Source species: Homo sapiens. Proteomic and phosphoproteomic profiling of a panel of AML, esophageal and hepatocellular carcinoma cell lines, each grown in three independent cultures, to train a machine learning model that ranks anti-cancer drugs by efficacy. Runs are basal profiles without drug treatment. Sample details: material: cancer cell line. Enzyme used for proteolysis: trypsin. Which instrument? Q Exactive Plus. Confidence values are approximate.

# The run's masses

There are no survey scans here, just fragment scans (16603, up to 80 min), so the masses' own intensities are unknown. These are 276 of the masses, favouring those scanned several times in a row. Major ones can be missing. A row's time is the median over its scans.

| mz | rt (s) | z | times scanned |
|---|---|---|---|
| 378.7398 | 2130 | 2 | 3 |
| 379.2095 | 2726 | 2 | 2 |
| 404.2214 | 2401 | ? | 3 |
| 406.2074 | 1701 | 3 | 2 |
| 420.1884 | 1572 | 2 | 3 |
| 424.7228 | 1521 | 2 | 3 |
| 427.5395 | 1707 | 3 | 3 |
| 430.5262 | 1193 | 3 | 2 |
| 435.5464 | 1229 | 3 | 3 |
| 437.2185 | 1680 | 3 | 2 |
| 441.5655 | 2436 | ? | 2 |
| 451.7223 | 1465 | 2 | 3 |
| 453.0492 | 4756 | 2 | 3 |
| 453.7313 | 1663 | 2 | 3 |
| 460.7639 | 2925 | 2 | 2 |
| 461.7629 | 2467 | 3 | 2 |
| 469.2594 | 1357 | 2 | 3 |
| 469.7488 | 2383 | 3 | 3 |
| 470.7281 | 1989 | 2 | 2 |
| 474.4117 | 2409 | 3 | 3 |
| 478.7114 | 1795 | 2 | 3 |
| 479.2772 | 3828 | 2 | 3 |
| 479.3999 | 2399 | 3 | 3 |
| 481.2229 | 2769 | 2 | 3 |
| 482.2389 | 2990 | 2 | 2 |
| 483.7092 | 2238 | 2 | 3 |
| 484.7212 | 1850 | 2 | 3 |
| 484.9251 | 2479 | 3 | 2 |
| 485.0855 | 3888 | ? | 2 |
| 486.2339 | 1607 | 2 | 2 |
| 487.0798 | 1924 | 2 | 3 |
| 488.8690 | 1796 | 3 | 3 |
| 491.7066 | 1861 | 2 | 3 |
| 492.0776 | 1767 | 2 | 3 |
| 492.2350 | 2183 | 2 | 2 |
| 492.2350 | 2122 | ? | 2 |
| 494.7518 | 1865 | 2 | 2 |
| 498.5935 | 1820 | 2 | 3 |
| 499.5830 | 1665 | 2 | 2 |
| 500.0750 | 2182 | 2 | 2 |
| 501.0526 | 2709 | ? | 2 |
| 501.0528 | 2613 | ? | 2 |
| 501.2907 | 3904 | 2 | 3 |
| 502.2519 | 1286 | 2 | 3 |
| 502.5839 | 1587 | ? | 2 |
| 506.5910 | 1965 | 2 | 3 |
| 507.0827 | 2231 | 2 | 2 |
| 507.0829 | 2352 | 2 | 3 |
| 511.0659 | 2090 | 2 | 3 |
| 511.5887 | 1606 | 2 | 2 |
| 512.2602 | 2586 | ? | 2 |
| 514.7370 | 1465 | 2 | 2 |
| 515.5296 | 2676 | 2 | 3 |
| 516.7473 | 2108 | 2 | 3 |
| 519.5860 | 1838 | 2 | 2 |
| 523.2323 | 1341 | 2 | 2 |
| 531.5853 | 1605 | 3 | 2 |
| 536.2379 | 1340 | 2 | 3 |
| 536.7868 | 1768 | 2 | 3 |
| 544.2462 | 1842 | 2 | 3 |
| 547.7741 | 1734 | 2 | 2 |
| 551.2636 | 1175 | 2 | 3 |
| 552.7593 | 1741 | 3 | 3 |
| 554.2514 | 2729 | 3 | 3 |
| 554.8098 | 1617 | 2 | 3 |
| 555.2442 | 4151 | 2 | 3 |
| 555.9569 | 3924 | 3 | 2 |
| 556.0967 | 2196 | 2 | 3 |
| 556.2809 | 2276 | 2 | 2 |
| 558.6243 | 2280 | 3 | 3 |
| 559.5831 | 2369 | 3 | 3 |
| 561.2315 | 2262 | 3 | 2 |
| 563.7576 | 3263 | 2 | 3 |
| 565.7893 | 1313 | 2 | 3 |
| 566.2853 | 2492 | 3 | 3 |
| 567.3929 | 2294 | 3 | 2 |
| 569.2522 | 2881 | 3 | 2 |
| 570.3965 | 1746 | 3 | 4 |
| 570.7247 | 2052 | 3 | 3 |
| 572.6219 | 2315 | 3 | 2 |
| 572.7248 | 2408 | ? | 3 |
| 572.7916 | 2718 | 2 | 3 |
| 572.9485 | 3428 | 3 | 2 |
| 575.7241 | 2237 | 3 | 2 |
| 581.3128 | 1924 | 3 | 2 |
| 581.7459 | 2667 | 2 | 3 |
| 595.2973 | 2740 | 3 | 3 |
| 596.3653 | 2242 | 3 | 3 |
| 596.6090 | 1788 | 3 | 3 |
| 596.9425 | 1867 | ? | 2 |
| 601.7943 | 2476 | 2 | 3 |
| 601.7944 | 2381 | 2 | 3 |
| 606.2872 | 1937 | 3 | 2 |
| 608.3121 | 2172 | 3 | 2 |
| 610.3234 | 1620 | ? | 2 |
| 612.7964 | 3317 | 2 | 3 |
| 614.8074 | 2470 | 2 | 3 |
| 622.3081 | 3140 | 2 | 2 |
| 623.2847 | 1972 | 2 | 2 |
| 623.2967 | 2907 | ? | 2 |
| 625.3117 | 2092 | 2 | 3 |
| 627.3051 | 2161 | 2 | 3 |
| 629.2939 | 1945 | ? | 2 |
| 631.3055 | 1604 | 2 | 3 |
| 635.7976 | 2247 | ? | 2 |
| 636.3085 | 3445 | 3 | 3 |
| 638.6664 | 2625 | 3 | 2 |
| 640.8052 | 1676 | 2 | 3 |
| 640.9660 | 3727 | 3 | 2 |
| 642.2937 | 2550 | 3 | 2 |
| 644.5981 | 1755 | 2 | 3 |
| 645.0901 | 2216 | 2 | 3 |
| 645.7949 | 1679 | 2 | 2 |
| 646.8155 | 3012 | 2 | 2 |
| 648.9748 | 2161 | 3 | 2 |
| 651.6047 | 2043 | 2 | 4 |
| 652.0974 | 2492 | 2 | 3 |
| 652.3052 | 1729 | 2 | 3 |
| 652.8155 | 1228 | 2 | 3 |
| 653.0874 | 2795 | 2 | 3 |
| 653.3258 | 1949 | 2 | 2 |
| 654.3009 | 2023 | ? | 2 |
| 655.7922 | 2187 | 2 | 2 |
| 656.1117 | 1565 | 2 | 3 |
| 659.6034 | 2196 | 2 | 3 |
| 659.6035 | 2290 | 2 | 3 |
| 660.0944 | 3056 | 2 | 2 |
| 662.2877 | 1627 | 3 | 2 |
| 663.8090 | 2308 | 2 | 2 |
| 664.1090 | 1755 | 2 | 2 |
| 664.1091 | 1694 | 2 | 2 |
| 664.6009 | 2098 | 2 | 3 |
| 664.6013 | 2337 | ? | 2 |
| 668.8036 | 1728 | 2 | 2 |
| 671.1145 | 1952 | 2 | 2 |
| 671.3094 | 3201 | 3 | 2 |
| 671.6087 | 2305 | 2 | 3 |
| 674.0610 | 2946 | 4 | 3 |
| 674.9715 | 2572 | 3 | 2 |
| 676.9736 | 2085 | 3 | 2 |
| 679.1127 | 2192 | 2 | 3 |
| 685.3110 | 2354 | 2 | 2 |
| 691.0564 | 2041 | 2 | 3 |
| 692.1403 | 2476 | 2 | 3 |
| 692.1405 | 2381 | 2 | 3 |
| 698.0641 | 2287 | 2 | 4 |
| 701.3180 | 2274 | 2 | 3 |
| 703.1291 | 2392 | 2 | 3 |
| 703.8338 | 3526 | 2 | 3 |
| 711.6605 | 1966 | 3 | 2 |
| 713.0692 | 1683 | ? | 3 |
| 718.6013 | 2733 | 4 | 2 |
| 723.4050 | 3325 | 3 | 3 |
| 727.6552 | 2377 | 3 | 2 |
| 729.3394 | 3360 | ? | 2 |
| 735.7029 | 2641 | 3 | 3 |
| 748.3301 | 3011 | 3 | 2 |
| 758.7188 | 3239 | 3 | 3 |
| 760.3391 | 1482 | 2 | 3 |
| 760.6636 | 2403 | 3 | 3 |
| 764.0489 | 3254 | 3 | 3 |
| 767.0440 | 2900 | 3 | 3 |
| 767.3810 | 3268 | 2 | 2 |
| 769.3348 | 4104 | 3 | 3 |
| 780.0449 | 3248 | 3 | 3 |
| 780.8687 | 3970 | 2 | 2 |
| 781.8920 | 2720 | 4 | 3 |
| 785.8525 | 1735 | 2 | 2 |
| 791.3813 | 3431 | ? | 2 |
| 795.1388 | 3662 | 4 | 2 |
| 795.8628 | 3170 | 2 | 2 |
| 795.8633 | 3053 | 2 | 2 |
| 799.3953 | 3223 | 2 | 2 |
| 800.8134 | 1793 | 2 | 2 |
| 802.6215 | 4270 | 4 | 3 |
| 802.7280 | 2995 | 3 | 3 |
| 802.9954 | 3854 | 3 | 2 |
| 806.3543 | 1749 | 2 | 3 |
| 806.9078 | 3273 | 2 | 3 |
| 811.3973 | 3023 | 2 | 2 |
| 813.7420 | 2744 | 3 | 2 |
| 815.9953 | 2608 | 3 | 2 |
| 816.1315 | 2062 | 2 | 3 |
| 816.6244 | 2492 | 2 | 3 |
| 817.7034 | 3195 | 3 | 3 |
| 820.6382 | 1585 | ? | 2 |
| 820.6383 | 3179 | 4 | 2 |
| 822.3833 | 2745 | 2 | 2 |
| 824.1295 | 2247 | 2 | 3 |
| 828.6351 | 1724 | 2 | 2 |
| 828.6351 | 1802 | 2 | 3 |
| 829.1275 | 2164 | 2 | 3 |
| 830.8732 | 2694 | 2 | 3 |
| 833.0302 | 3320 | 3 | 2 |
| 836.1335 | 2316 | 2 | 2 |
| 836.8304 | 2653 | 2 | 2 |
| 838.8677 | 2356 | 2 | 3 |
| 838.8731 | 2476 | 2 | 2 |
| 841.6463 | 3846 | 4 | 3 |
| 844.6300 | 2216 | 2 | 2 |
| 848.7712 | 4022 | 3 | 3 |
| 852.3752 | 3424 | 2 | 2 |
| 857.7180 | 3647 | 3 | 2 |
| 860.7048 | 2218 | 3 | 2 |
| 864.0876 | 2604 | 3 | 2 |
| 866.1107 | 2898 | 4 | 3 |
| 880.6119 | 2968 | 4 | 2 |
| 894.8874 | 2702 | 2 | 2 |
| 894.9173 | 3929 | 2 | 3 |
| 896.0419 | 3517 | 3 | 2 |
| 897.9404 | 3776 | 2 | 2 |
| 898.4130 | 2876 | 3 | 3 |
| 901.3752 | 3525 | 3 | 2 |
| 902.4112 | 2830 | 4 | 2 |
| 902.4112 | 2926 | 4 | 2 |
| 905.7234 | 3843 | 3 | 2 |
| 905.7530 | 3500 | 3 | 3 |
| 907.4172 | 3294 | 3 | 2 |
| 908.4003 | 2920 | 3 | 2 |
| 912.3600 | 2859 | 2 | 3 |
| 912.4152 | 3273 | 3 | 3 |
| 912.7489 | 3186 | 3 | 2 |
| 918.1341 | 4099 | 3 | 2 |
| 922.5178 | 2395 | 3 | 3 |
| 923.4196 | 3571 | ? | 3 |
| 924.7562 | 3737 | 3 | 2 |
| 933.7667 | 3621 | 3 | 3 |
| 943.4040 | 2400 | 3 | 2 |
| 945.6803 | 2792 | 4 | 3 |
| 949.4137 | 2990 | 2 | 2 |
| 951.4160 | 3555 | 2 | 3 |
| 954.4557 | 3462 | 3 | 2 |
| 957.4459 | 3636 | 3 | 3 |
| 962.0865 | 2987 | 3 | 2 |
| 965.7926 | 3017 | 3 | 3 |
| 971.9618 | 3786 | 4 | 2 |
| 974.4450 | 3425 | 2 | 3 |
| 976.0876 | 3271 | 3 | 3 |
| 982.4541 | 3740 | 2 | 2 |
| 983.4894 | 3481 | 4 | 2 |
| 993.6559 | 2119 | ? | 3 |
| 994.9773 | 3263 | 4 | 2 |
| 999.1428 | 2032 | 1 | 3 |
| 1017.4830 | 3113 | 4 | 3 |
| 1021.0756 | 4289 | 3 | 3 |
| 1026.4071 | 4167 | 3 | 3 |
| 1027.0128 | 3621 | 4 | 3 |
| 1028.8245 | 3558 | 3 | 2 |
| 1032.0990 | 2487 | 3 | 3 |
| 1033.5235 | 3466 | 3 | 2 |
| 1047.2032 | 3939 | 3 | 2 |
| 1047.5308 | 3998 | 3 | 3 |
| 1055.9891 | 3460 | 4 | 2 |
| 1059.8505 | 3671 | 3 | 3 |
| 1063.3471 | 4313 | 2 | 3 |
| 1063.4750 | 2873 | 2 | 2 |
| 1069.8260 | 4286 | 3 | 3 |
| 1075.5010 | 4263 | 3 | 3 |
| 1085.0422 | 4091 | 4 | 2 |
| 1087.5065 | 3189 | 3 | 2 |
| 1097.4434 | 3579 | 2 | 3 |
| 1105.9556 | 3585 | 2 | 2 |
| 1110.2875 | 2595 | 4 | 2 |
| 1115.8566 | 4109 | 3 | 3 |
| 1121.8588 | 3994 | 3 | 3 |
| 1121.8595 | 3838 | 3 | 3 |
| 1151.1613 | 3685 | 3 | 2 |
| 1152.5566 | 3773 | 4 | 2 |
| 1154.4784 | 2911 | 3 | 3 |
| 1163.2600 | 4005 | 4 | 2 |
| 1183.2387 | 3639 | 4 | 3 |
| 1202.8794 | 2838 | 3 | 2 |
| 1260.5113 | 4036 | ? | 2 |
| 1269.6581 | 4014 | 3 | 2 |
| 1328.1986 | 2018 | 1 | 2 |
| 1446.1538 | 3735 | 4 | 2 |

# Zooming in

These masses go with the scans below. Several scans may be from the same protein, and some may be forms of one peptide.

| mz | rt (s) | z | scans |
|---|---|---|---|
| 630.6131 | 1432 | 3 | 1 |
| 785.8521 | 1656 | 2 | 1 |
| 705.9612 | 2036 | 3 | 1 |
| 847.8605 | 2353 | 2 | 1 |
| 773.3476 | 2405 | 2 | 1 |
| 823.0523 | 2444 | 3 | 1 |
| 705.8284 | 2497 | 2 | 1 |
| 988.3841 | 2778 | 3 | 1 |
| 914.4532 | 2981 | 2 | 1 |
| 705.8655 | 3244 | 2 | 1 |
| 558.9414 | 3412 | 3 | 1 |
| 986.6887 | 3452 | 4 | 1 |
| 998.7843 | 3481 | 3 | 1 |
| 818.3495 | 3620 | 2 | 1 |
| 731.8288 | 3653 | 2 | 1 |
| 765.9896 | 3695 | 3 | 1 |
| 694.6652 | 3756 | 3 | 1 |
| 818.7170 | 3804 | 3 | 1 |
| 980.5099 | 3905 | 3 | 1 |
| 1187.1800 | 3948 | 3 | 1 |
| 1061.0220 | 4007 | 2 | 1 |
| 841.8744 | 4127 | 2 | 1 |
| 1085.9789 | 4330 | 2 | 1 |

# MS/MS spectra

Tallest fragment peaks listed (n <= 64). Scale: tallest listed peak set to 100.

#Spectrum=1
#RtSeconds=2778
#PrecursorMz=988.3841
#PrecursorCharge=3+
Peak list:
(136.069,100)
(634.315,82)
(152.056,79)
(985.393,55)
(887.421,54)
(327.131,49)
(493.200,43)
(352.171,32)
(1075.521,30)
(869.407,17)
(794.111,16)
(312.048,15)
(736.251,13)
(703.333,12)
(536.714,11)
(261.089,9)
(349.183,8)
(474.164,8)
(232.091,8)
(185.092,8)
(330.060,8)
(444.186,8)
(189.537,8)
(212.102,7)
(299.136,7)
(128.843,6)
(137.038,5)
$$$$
Assignments: 349.183 (y3 +SSR), 634.315 (y6 +PTS), 985.393 (y9 +PSS[+79.9663]), 493.200 (y9^2), 536.714 (y10^2 +S), 232.091 (b3 +SGS), 736.251 (b7), 703.333 (y7-98), 352.171 (y7-98^2), 887.421 (y9-98), 1075.521 (y11-98), 474.164 (b5-18), 185.092 (internal-SP), 212.102 (internal-PGG), 261.089 (internal-ME), 299.136 (internal-SPGG), 327.131 (internal-YY)
What it could be:
1. SGSMEEDVDTSPGGDYYTSPSS[+79.9663]PTSSSR | 90%
Source protein: Nuclear factor 1 C-type (NFIC, P08651)

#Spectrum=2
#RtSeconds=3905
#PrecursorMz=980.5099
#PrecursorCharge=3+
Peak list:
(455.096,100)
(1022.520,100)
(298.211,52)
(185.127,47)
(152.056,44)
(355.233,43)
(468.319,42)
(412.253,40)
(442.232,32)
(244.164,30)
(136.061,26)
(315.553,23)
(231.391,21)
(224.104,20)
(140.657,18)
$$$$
Assignments: 244.164 (y2 +PK), 412.253 (y4 +PA), 185.127 (b2 +LA), 298.211 (b3 +L), 468.319 (b5 +LG), 355.233 (internal-ALLG)
What it could be:
1. LALLGLAQPSEKPSSPS[+79.9663]PDLPFTTPAPK | 20%
2. LALLGLAQPSEKPSS[+79.9663]PSPDLPFTTPAPK | 15%
3. LALLGLAQPSEKPSSPSPDLPFTT[+79.9663]PAPK | 5%
4. LALLGLAQPSEKPS[+79.9663]SPSPDLPFTTPAPK | 5%
5. other | 55%
Positional isomers that this scan does not fully resolve.
Source protein: Cyanocobalamin reductase / alkylcobalamin dealkylase (MMACHC, Q9Y4U1), if the peptide is right

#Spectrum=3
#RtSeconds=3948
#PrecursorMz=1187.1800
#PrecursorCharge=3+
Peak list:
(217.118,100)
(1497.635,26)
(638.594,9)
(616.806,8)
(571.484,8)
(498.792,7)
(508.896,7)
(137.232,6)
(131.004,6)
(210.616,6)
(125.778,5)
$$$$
Assignments: 217.118 (y2 +PT), 1497.635 (b16)
What it could be:
1. HSQEQGSGGQASAASNPPSFFTT[+79.9663]PTSDGAFELAPT | 25%
2. HSQEQGSGGQASAASNPPSFFTTPTS[+79.9663]DGAFELAPT | 10%
3. HSQEQGSGGQASAASNPPS[+79.9663]FFTTPTSDGAFELAPT | 10%
4. HSQEQGSGGQASAASNPPSFFT[+79.9663]TPTSDGAFELAPT | 5%
5. other | 50%
Positional isomers that this scan does not fully resolve.
Source protein: Dual specificity protein phosphatase 9 (DUSP9, Q99956), if the peptide is right

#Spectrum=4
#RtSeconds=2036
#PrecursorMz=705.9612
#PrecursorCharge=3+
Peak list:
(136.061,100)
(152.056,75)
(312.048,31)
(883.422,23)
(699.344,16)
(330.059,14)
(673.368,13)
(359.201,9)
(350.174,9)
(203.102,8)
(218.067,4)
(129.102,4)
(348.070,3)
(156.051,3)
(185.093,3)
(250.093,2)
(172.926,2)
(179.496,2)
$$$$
Assignments: 359.201 (y3 +SPR), 699.344 (y6 +PQD), 350.174 (y6^2), 883.422 (y8 +PS), 203.102 (a2)
What it could be:
1. TEM[+15.9949]DKSPFNS[+79.9663]PSPQDSPR | 30%
2. TEM[+15.9949]DKS[+79.9663]PFNSPSPQDSPR | 25%
3. other | 45%
Positional isomers that this scan does not fully resolve.
Source protein: Nuclear factor 1 C-type (NFIC, P08651), if the peptide is right

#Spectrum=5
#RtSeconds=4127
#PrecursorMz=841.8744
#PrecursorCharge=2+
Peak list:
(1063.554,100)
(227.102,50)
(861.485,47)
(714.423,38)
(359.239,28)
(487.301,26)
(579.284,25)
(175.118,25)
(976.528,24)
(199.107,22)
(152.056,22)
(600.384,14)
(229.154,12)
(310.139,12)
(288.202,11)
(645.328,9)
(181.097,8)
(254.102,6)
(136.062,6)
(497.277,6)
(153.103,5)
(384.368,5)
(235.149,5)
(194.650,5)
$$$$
Assignments: 175.118 (y1 +R), 288.202 (y2 +L), 359.239 (y3 +A), 487.301 (y4 +Q), 600.384 (y5 +L), 714.423 (y6 +N), 861.485 (y7 +F), 976.528 (y8 +D), 1063.554 (y9 +S), 645.328 (y11^2 +PE), 199.107 (internal-PE-28), 227.102 (internal-PE)
What it could be:
1. [-17.0265]-QTT[+79.9663]PESDFNLQALR | 80%
2. [-17.0265]-QT[+79.9663]TPESDFNLQALR | 20%
Positional isomers that this scan does not fully resolve.
Source protein: HAUS augmin-like complex subunit 6 (HAUS6, Q7Z4H7)

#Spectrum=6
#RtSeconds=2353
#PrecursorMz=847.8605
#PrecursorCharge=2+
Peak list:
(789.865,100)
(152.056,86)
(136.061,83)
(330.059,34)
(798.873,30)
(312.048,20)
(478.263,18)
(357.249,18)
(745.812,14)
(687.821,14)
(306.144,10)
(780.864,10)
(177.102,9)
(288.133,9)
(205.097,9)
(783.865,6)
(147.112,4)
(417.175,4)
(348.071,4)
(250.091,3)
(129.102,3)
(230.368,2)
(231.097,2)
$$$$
Assignments: 147.112 (y1 +K), 357.249 (y3 +PL), 745.812 (y12^2), 205.097 (b2 +GF), 306.144 (b3 +T), 129.102 (y1-18), 288.133 (b3-18), 417.175 (b4-18), 177.102 (a2), 798.873 (parent-98^2)
What it could be:
1. GFTEC[+57.0215]EMTKSS[+79.9663]PLK | 65%
2. GFTEC[+57.0215]EMTKS[+79.9663]SPLK | 15%
3. GFTEC[+57.0215]EMT[+79.9663]KSSPLK | 10%
Positional isomers that this scan does not fully resolve.
Source protein: Anillin (ANLN, Q9NQW6)

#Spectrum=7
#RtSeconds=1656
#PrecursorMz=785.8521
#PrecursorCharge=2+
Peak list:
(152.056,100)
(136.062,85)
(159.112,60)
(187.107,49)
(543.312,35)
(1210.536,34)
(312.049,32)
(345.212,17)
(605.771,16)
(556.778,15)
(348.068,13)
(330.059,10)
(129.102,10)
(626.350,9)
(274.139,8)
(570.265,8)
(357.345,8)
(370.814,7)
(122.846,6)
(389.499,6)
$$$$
Assignments: 345.212 (y3 +PTK), 543.312 (y5 +PT), 1210.536 (y11), 605.771 (y11^2), 187.107 (b2 +SV), 274.139 (b3 +S), 129.102 (y1-18), 626.350 (y6-98), 556.778 (y11-98^2), 159.112 (a2)
What it could be:
1. SVSSPTSSNT[+79.9663]PTPTK | 65%
2. SVSSPTSS[+79.9663]NTPTPTK | 10%
3. SVSSPTS[+79.9663]SNTPTPTK | 10%
4. SVSSPT[+79.9663]SSNTPTPTK | 5%
Positional isomers that this scan does not fully resolve.
Source protein: Cytospin-B (SPECC1, Q5M775)

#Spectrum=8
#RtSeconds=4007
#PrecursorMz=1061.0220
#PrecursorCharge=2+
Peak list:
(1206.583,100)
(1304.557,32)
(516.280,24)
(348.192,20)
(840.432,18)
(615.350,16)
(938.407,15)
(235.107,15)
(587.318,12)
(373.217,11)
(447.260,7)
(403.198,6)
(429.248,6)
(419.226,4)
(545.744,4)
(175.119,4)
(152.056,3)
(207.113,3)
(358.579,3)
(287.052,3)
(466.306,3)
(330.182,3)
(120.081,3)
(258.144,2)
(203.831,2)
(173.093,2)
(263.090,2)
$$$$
Assignments: 175.119 (y1 +R), 373.217 (y3 +PT), 938.407 (y8), 1304.557 (y12), 235.107 (b2 +SF), 348.192 (b3 +L), 447.260 (b4 +V), 840.432 (y8-98), 1206.583 (y12-98), 330.182 (b3-18), 429.248 (b4-18), 587.318 (b6-18), 207.113 (a2), 258.144 (internal-VAS), 120.081 (imm F)
What it could be:
1. SFLVASVLPGPDGNINS[+79.9663]PTR | 90%
Source protein: Pogo transposable element with ZNF domain (POGZ, Q7Z3K3)

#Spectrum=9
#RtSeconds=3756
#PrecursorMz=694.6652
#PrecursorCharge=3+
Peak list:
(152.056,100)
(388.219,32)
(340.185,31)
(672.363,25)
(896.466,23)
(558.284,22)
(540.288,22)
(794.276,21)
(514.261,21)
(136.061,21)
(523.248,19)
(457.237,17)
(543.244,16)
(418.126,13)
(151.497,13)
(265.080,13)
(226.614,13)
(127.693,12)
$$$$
Assignments: 388.219 (y4), 340.185 (b3 +IPE), 896.466 (b8), 457.237 (y5-98), 558.284 (y6-98)
What it could be:
1. IPEISIQDMTAQVTS[+79.9663]PSGK | 85%
2. other | 15%
Source protein: Filamin-A (FLNA, P21333)

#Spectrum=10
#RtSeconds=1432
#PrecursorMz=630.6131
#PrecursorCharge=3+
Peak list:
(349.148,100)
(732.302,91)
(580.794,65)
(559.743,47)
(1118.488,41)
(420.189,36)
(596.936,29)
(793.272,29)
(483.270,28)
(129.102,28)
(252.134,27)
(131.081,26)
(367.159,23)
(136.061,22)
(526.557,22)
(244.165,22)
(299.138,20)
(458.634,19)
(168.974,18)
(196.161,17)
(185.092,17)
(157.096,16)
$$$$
Assignments: 131.081 (y2^2 +NK), 1118.488 (b8), 559.743 (b8^2), 129.102 (y1-18)
What it could be:
1. S[+79.9663]IKYSIWC[+57.0215]STEHGNK | 35%
2. SIKY[+79.9663]SIWC[+57.0215]STEHGNK | 20%
3. other | 45%
Positional isomers that this scan does not fully resolve.
Source protein: YTH domain-containing family protein 1 (YTHDF1, Q9BYJ9) (or a close relative), if the peptide is right

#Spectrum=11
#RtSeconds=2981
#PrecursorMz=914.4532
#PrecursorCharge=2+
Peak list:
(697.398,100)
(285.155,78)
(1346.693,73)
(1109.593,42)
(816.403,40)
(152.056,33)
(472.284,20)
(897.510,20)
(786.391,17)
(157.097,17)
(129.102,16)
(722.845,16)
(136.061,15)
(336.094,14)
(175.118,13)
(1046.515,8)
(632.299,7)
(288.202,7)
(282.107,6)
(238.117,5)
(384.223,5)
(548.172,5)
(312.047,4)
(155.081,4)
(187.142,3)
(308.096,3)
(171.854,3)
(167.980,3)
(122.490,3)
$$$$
Assignments: 175.118 (y1 +R), 288.202 (y2 +L), 472.284 (y4 +PS), 697.398 (y6 +PQ), 897.510 (y8 +TV), 1109.593 (y10 +PD), 722.845 (y13^2 +PAS[+79.9663]), 157.097 (b2 +GV), 285.155 (b3 +Q), 384.223 (b4 +V), 1346.693 (y13-98), 129.102 (a2), 336.094 (internal-PAS[+79.9663]), 548.172 (internal-PAS[+79.9663]PD)
What it could be:
1. GVQVPAS[+79.9663]PDTVPQPSLR | 99%
Source protein: Protein Jade-3 (JADE3, Q92613)

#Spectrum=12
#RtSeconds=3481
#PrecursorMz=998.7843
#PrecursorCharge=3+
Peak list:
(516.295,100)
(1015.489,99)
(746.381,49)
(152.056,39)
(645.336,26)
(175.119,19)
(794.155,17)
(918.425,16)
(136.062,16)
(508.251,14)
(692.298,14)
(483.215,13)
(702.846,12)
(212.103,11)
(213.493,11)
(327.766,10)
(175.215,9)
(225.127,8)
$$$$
Assignments: 175.119 (y1 +R), 516.295 (y4 +PMI), 645.336 (y5 +E), 746.381 (y6 +T), 918.425 (y8 +GD), 1015.489 (y9 +P), 508.251 (y9^2), 212.103 (internal-PN)
What it could be:
1. TLNAEGTDALGPNVDGTSVS[+79.9663]PGDTEPMIR | 30%
2. TLNAEGTDALGPNVDGTS[+79.9663]VSPGDTEPMIR | 15%
3. T[+79.9663]LNAEGTDALGPNVDGTSVSPGDTEPMIR | 5%
4. other | 50%
Positional isomers that this scan does not fully resolve.
Source protein: Cytospin-B (SPECC1, Q5M775), if the peptide is right

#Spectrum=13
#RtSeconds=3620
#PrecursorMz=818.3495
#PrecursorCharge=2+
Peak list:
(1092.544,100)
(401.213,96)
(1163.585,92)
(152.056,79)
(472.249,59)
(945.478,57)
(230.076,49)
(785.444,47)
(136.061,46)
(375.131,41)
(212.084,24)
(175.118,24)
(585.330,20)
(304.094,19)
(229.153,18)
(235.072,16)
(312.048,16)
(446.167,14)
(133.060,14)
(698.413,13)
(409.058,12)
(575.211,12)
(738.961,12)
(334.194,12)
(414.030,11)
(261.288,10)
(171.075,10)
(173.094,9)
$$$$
Assignments: 175.118 (y1 +R), 401.213 (y3 +PE), 472.249 (y4 +A), 585.330 (y5 +L), 698.413 (y6 +L), 785.444 (y7 +S), 945.478 (y8 +C[+57.0215]), 1092.544 (y9 +F), 1163.585 (y10 +A), 235.072 (b2 +SM[+15.9949]), 171.075 (b2-64), 304.094 (b3-98), 375.131 (b4-98), 446.167 (b5-98)
What it could be:
1. SM[+15.9949]S[+79.9663]AAFC[+57.0215]SLLAPER | 95%
Source protein: Ras and Rab interactor 1 (RIN1, Q13671)

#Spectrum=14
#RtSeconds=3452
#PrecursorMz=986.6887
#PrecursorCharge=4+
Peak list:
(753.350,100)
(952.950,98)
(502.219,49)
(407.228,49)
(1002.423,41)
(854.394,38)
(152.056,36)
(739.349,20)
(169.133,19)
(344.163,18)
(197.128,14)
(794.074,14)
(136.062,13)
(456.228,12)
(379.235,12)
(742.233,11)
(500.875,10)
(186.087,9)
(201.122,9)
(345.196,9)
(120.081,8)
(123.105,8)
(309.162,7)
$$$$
Assignments: 753.350 (y6), 854.394 (y7 +T), 407.228 (b4), 739.349 (b7 +M[+15.9949]QG), 952.950 (y18-98^2), 379.235 (a4), 169.133 (internal-VP-28), 186.087 (internal-QG), 197.128 (internal-VP), 201.122 (internal-SI), 344.163 (internal-PVM[+15.9949]), 120.081 (imm F)
What it could be:
1. [-17.0265]-QVPVM[+15.9949]QGTGMQGASIQGGSQPGGFS[+79.9663]PGQNQVTPQDHEK | 55%
2. other | 45%
Source protein: Cleavage stimulation factor subunit 2 (CSTF2, P33240), if the peptide is right

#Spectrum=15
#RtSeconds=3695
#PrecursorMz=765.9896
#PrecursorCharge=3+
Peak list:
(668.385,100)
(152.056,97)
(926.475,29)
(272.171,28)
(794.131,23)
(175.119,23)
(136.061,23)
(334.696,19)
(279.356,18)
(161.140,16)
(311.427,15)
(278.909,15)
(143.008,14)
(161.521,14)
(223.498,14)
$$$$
Assignments: 175.119 (y1 +R), 272.171 (y2 +P), 668.385 (y5 +PWL), 334.696 (y5^2), 926.475 (y7 +EE)
What it could be:
1. SGSSPSQS[+79.9663]PC[+57.0215]SDLEEPWLPR | 20%
2. SGSS[+79.9663]PSQSPC[+57.0215]SDLEEPWLPR | 20%
3. SGSSPSQSPC[+57.0215]S[+79.9663]DLEEPWLPR | 5%
4. other | 55%
Positional isomers that this scan does not fully resolve.
Source protein: NHS-like protein 1 (NHSL1, Q5SYE7), if the peptide is right

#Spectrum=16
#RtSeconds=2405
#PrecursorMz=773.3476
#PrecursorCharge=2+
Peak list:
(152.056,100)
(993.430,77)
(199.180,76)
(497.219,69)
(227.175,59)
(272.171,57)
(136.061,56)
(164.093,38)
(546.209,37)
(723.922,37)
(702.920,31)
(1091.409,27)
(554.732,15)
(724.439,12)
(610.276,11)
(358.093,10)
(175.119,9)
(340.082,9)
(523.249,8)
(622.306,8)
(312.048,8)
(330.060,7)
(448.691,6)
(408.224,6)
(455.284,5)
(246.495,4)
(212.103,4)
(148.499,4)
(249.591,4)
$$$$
Assignments: 175.119 (y1 +R), 272.171 (y2 +P), 1091.409 (y9), 546.209 (y9^2), 227.175 (b2 +LL), 455.284 (b4 +ID), 622.306 (y6-98), 448.691 (y8-98^2), 993.430 (y9-98), 497.219 (y9-98^2), 554.732 (y10-98^2), 199.180 (a2), 212.103 (internal-PN)
What it could be:
1. LLIDPNC[+57.0215]SGHS[+79.9663]PR | 90%
2. LLIDPNC[+57.0215]S[+79.9663]GHSPR | 10%
Positional isomers that this scan does not fully resolve.
Source protein: Microprocessor complex subunit DGCR8 (DGCR8, Q8WYQ5)

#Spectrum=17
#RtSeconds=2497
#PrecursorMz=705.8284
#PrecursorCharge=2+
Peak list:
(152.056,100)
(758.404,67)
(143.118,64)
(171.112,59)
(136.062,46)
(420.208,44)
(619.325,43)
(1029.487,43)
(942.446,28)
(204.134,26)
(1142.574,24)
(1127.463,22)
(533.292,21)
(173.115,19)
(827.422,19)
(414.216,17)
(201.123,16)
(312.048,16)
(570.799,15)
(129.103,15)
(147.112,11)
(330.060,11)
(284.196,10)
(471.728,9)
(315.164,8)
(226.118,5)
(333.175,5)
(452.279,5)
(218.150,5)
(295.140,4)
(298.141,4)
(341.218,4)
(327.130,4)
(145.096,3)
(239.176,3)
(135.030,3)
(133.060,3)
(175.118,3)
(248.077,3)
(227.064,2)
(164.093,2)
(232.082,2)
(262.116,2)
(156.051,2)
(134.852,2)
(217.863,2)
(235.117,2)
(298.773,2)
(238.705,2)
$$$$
Assignments: 147.112 (y1 +K), 204.134 (y2 +G), 333.175 (y3 +E), 420.208 (y4 +S), 533.292 (y5 +L), 758.404 (y7 +PQ), 1127.463 (y10 +SDS[+79.9663]), 171.112 (b2 +AV), 284.196 (b3 +L), 129.103 (y1-18), 315.164 (y3-18), 827.422 (y8-98), 414.216 (y8-98^2), 942.446 (y9-98), 471.728 (y9-98^2), 1029.487 (y10-98), 1142.574 (y11-98), 143.118 (a2), 201.123 (internal-LS), 226.118 (internal-PQ)
What it could be:
1. AVLSDS[+79.9663]PQLSEGK | 99%
Source protein: HAUS augmin-like complex subunit 6 (HAUS6, Q7Z4H7)

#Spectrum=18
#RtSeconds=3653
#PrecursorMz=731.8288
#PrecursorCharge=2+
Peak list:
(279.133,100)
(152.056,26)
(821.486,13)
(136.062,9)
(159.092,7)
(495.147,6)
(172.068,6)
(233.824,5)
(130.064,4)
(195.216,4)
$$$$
Assignments: 172.068 (b2 +NG)
What it could be:
1. NGPEPC[+57.0215]LGKPGT[+79.9663]R | 60%
2. other | 40%
Source protein: Uncharacterized protein C11orf16 (C11orf16, Q9NQ32), if the peptide is right

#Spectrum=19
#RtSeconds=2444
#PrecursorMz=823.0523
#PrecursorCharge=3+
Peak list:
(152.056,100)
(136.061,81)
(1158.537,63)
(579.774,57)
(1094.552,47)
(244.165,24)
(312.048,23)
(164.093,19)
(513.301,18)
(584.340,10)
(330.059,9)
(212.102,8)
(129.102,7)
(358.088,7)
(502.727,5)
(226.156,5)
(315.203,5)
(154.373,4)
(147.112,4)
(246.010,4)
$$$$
Assignments: 147.112 (y1 +K), 244.165 (y2 +P), 513.301 (y5 +PTA), 584.340 (y6 +A), 1158.537 (y11), 579.774 (y11^2), 315.203 (b3 +VSK), 129.102 (y1-18), 226.156 (y2-18), 502.727 (b10-18^2)
What it could be:
1. VSKS[+79.9663]PSPASTSTVPNM[+15.9949]TDAPTAPK | 30%
2. VSKSPS[+79.9663]PASTSTVPNM[+15.9949]TDAPTAPK | 30%
3. VS[+79.9663]KSPSPASTSTVPNM[+15.9949]TDAPTAPK | 5%
4. VSKSPSPASTS[+79.9663]TVPNM[+15.9949]TDAPTAPK | 5%
5. other | 30%
Positional isomers that this scan does not fully resolve.
Source protein: Little elongation complex subunit 2 (ICE2, Q659A1), if the peptide is right

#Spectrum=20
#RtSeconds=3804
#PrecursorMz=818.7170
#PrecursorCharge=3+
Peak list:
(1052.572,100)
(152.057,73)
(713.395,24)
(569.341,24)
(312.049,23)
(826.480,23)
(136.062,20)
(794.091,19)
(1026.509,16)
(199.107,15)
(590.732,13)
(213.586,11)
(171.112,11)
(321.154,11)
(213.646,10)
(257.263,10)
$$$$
Assignments: 569.341 (y5), 713.395 (y7 +GS), 826.480 (y8 +L), 1052.572 (y10 +PE), 171.112 (internal-LG), 199.107 (internal-PT)
What it could be:
1. [-17.0265]-QLQQS[+79.9663]PTPTC[+57.0215]PTPELGSPLPSR | 25%
2. [-17.0265]-QLQQSPT[+79.9663]PTC[+57.0215]PTPELGSPLPSR | 15%
3. [-17.0265]-QLQQSPTPTC[+57.0215]PT[+79.9663]PELGSPLPSR | 15%
4. other | 45%
Positional isomers that this scan does not fully resolve.
Source protein: Codanin-1 (CDAN1, Q8IWY9), if the peptide is right

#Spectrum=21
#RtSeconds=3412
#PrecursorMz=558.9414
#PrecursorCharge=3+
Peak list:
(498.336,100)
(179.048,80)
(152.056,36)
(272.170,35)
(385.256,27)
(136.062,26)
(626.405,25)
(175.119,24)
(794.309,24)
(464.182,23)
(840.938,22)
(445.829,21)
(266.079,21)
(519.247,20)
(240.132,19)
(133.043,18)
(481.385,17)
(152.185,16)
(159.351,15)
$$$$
Assignments: 175.119 (y1 +R), 272.170 (y2 +P), 385.256 (y3 +L), 498.336 (y4 +I), 626.405 (y5 +Q), 240.132 (b2 +[-17.0265]-QK)
What it could be:
1. [-17.0265]-QKT[+79.9663]VDIDDAQILPR | 90%
Source protein: Ral GTPase-activating protein subunit alpha-1 (RALGAPA1, Q6GYQ0)

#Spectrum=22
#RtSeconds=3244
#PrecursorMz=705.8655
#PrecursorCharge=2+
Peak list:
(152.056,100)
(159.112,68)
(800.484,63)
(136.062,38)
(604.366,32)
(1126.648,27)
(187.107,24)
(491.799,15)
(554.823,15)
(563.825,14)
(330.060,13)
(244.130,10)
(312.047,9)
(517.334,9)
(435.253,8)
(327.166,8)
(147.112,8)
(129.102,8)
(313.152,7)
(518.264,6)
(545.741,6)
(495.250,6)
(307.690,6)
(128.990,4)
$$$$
Assignments: 147.112 (y1 +K), 517.334 (y5), 604.366 (y6 +S), 800.484 (y8 +PV), 187.107 (b2 +SV), 244.130 (b3 +G), 129.102 (y1-18), 435.253 (y9-98^2), 491.799 (y10-98^2), 1126.648 (y12-98), 563.825 (y12-98^2), 313.152 (b4-18), 159.112 (a2)
What it could be:
1. SVGSLS[+79.9663]PVSASVLK | 95%
Source protein: Protein DBF4 homolog A (DBF4, Q9UBU7)

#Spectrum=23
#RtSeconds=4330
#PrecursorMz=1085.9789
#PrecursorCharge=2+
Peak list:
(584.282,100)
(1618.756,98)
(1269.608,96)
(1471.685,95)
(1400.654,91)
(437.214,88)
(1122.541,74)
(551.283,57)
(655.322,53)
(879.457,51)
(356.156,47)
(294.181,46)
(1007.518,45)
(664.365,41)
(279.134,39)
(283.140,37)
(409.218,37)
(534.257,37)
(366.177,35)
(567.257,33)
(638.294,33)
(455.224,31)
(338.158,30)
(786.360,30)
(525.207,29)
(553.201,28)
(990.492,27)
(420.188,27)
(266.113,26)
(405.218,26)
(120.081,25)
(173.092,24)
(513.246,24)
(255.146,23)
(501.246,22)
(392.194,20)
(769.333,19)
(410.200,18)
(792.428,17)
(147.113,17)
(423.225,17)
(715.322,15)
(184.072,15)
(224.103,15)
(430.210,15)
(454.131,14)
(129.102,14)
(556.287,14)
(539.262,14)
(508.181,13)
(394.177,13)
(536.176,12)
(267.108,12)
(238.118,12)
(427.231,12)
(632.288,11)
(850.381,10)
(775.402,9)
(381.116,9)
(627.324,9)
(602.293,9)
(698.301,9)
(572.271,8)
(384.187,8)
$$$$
Assignments: 147.113 (y1 +K), 294.181 (y2 +F), 423.225 (y3 +E), 551.283 (y4 +Q), 664.365 (y5 +I), 792.428 (y6 +Q), 879.457 (y7 +S), 1007.518 (y8 +Q), 1122.541 (y9 +D), 1269.608 (y10 +F), 1400.654 (y11 +M), 1471.685 (y12 +A), 1618.756 (y13 +F), 173.092 (b2 +AT), 454.131 (b4 +S[+79.9663]N), 553.201 (b5 +V), 129.102 (y1-18), 405.218 (y3-18), 534.257 (y4-17), 775.402 (y6-17), 990.492 (y8-17), 356.156 (b4-98), 455.224 (b5-98), 536.176 (b5-17), 602.293 (b6-98), 525.207 (a5), 381.116 (internal-S[+79.9663]NV), 120.081 (imm F)
What it could be:
1. ATS[+79.9663]NVFAMFDQSQIQEFK | 90%
2. AT[+79.9663]SNVFAMFDQSQIQEFK | 5%
Positional isomers that this scan does not fully resolve.
Source protein: Myosin regulatory light chain 12A (MYL12A, P19105) (or a close relative)

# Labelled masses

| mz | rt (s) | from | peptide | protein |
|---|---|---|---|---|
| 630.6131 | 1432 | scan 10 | S[+79.9663]IKYSIWC[+57.0215]STEHGNK (only a guess) | YTHDF1 (or a close relative), if the peptide is right |
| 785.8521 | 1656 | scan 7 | SVSSPTSSNT[+79.9663]PTPTK (site uncertain) | SPECC1 |
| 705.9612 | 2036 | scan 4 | TEM[+15.9949]DKSPFNS[+79.9663]PSPQDSPR (only a guess) | NFIC, if the peptide is right |
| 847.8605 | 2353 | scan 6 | GFTEC[+57.0215]EMTKSS[+79.9663]PLK (site uncertain) | ANLN |
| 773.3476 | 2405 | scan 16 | LLIDPNC[+57.0215]SGHS[+79.9663]PR (site uncertain) | DGCR8 |
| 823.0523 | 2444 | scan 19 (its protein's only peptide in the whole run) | VSKS[+79.9663]PSPASTSTVPNM[+15.9949]TDAPTAPK (only a guess) | ICE2, if the peptide is right (rests on one peptide) |
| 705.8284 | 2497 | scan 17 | AVLSDS[+79.9663]PQLSEGK | HAUS6 |
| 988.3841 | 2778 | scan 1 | SGSMEEDVDTSPGGDYYTSPSS[+79.9663]PTSSSR | NFIC |
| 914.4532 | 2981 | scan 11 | GVQVPAS[+79.9663]PDTVPQPSLR | JADE3 |
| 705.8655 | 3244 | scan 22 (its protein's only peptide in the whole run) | SVGSLS[+79.9663]PVSASVLK | DBF4 (rests on one peptide) |
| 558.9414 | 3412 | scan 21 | [-17.0265]-QKT[+79.9663]VDIDDAQILPR | RALGAPA1 |
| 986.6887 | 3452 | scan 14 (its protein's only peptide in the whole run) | [-17.0265]-QVPVM[+15.9949]QGTGMQGASIQGGSQPGGFS[+79.9663]PGQNQVTPQDHEK (uncertain) | CSTF2, if the peptide is right (rests on one peptide) |
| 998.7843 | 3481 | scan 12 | TLNAEGTDALGPNVDGTSVS[+79.9663]PGDTEPMIR (only a guess) | SPECC1, if the peptide is right |
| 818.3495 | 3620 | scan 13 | SM[+15.9949]S[+79.9663]AAFC[+57.0215]SLLAPER | RIN1 |
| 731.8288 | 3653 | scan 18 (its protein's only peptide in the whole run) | NGPEPC[+57.0215]LGKPGT[+79.9663]R (uncertain) | C11orf16, if the peptide is right (rests on one peptide) |
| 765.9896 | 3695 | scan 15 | SGSSPSQS[+79.9663]PC[+57.0215]SDLEEPWLPR (only a guess) | NHSL1, if the peptide is right |
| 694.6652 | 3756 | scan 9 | IPEISIQDMTAQVTS[+79.9663]PSGK | FLNA |
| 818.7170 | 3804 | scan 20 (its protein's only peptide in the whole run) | [-17.0265]-QLQQS[+79.9663]PTPTC[+57.0215]PTPELGSPLPSR (only a guess) | CDAN1, if the peptide is right (rests on one peptide) |
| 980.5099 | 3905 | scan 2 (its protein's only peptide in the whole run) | LALLGLAQPSEKPSSPS[+79.9663]PDLPFTTPAPK (only a guess) | MMACHC, if the peptide is right (rests on one peptide) |
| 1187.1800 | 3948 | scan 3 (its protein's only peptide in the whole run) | HSQEQGSGGQASAASNPPSFFTT[+79.9663]PTSDGAFELAPT (only a guess) | DUSP9, if the peptide is right (rests on one peptide) |
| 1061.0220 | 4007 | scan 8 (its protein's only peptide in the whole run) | SFLVASVLPGPDGNINS[+79.9663]PTR | POGZ (rests on one peptide) |
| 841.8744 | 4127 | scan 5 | [-17.0265]-QTT[+79.9663]PESDFNLQALR (site uncertain) | HAUS6 |
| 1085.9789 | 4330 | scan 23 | ATS[+79.9663]NVFAMFDQSQIQEFK (site uncertain) | MYL12A (or a close relative) |

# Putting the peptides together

- Scans 5 and 17: 2 peptides of HAUS augmin-like complex subunit 6 (HAUS6, Q7Z4H7). These scans cover residues 547-559 and 821-834 of its 955 residues.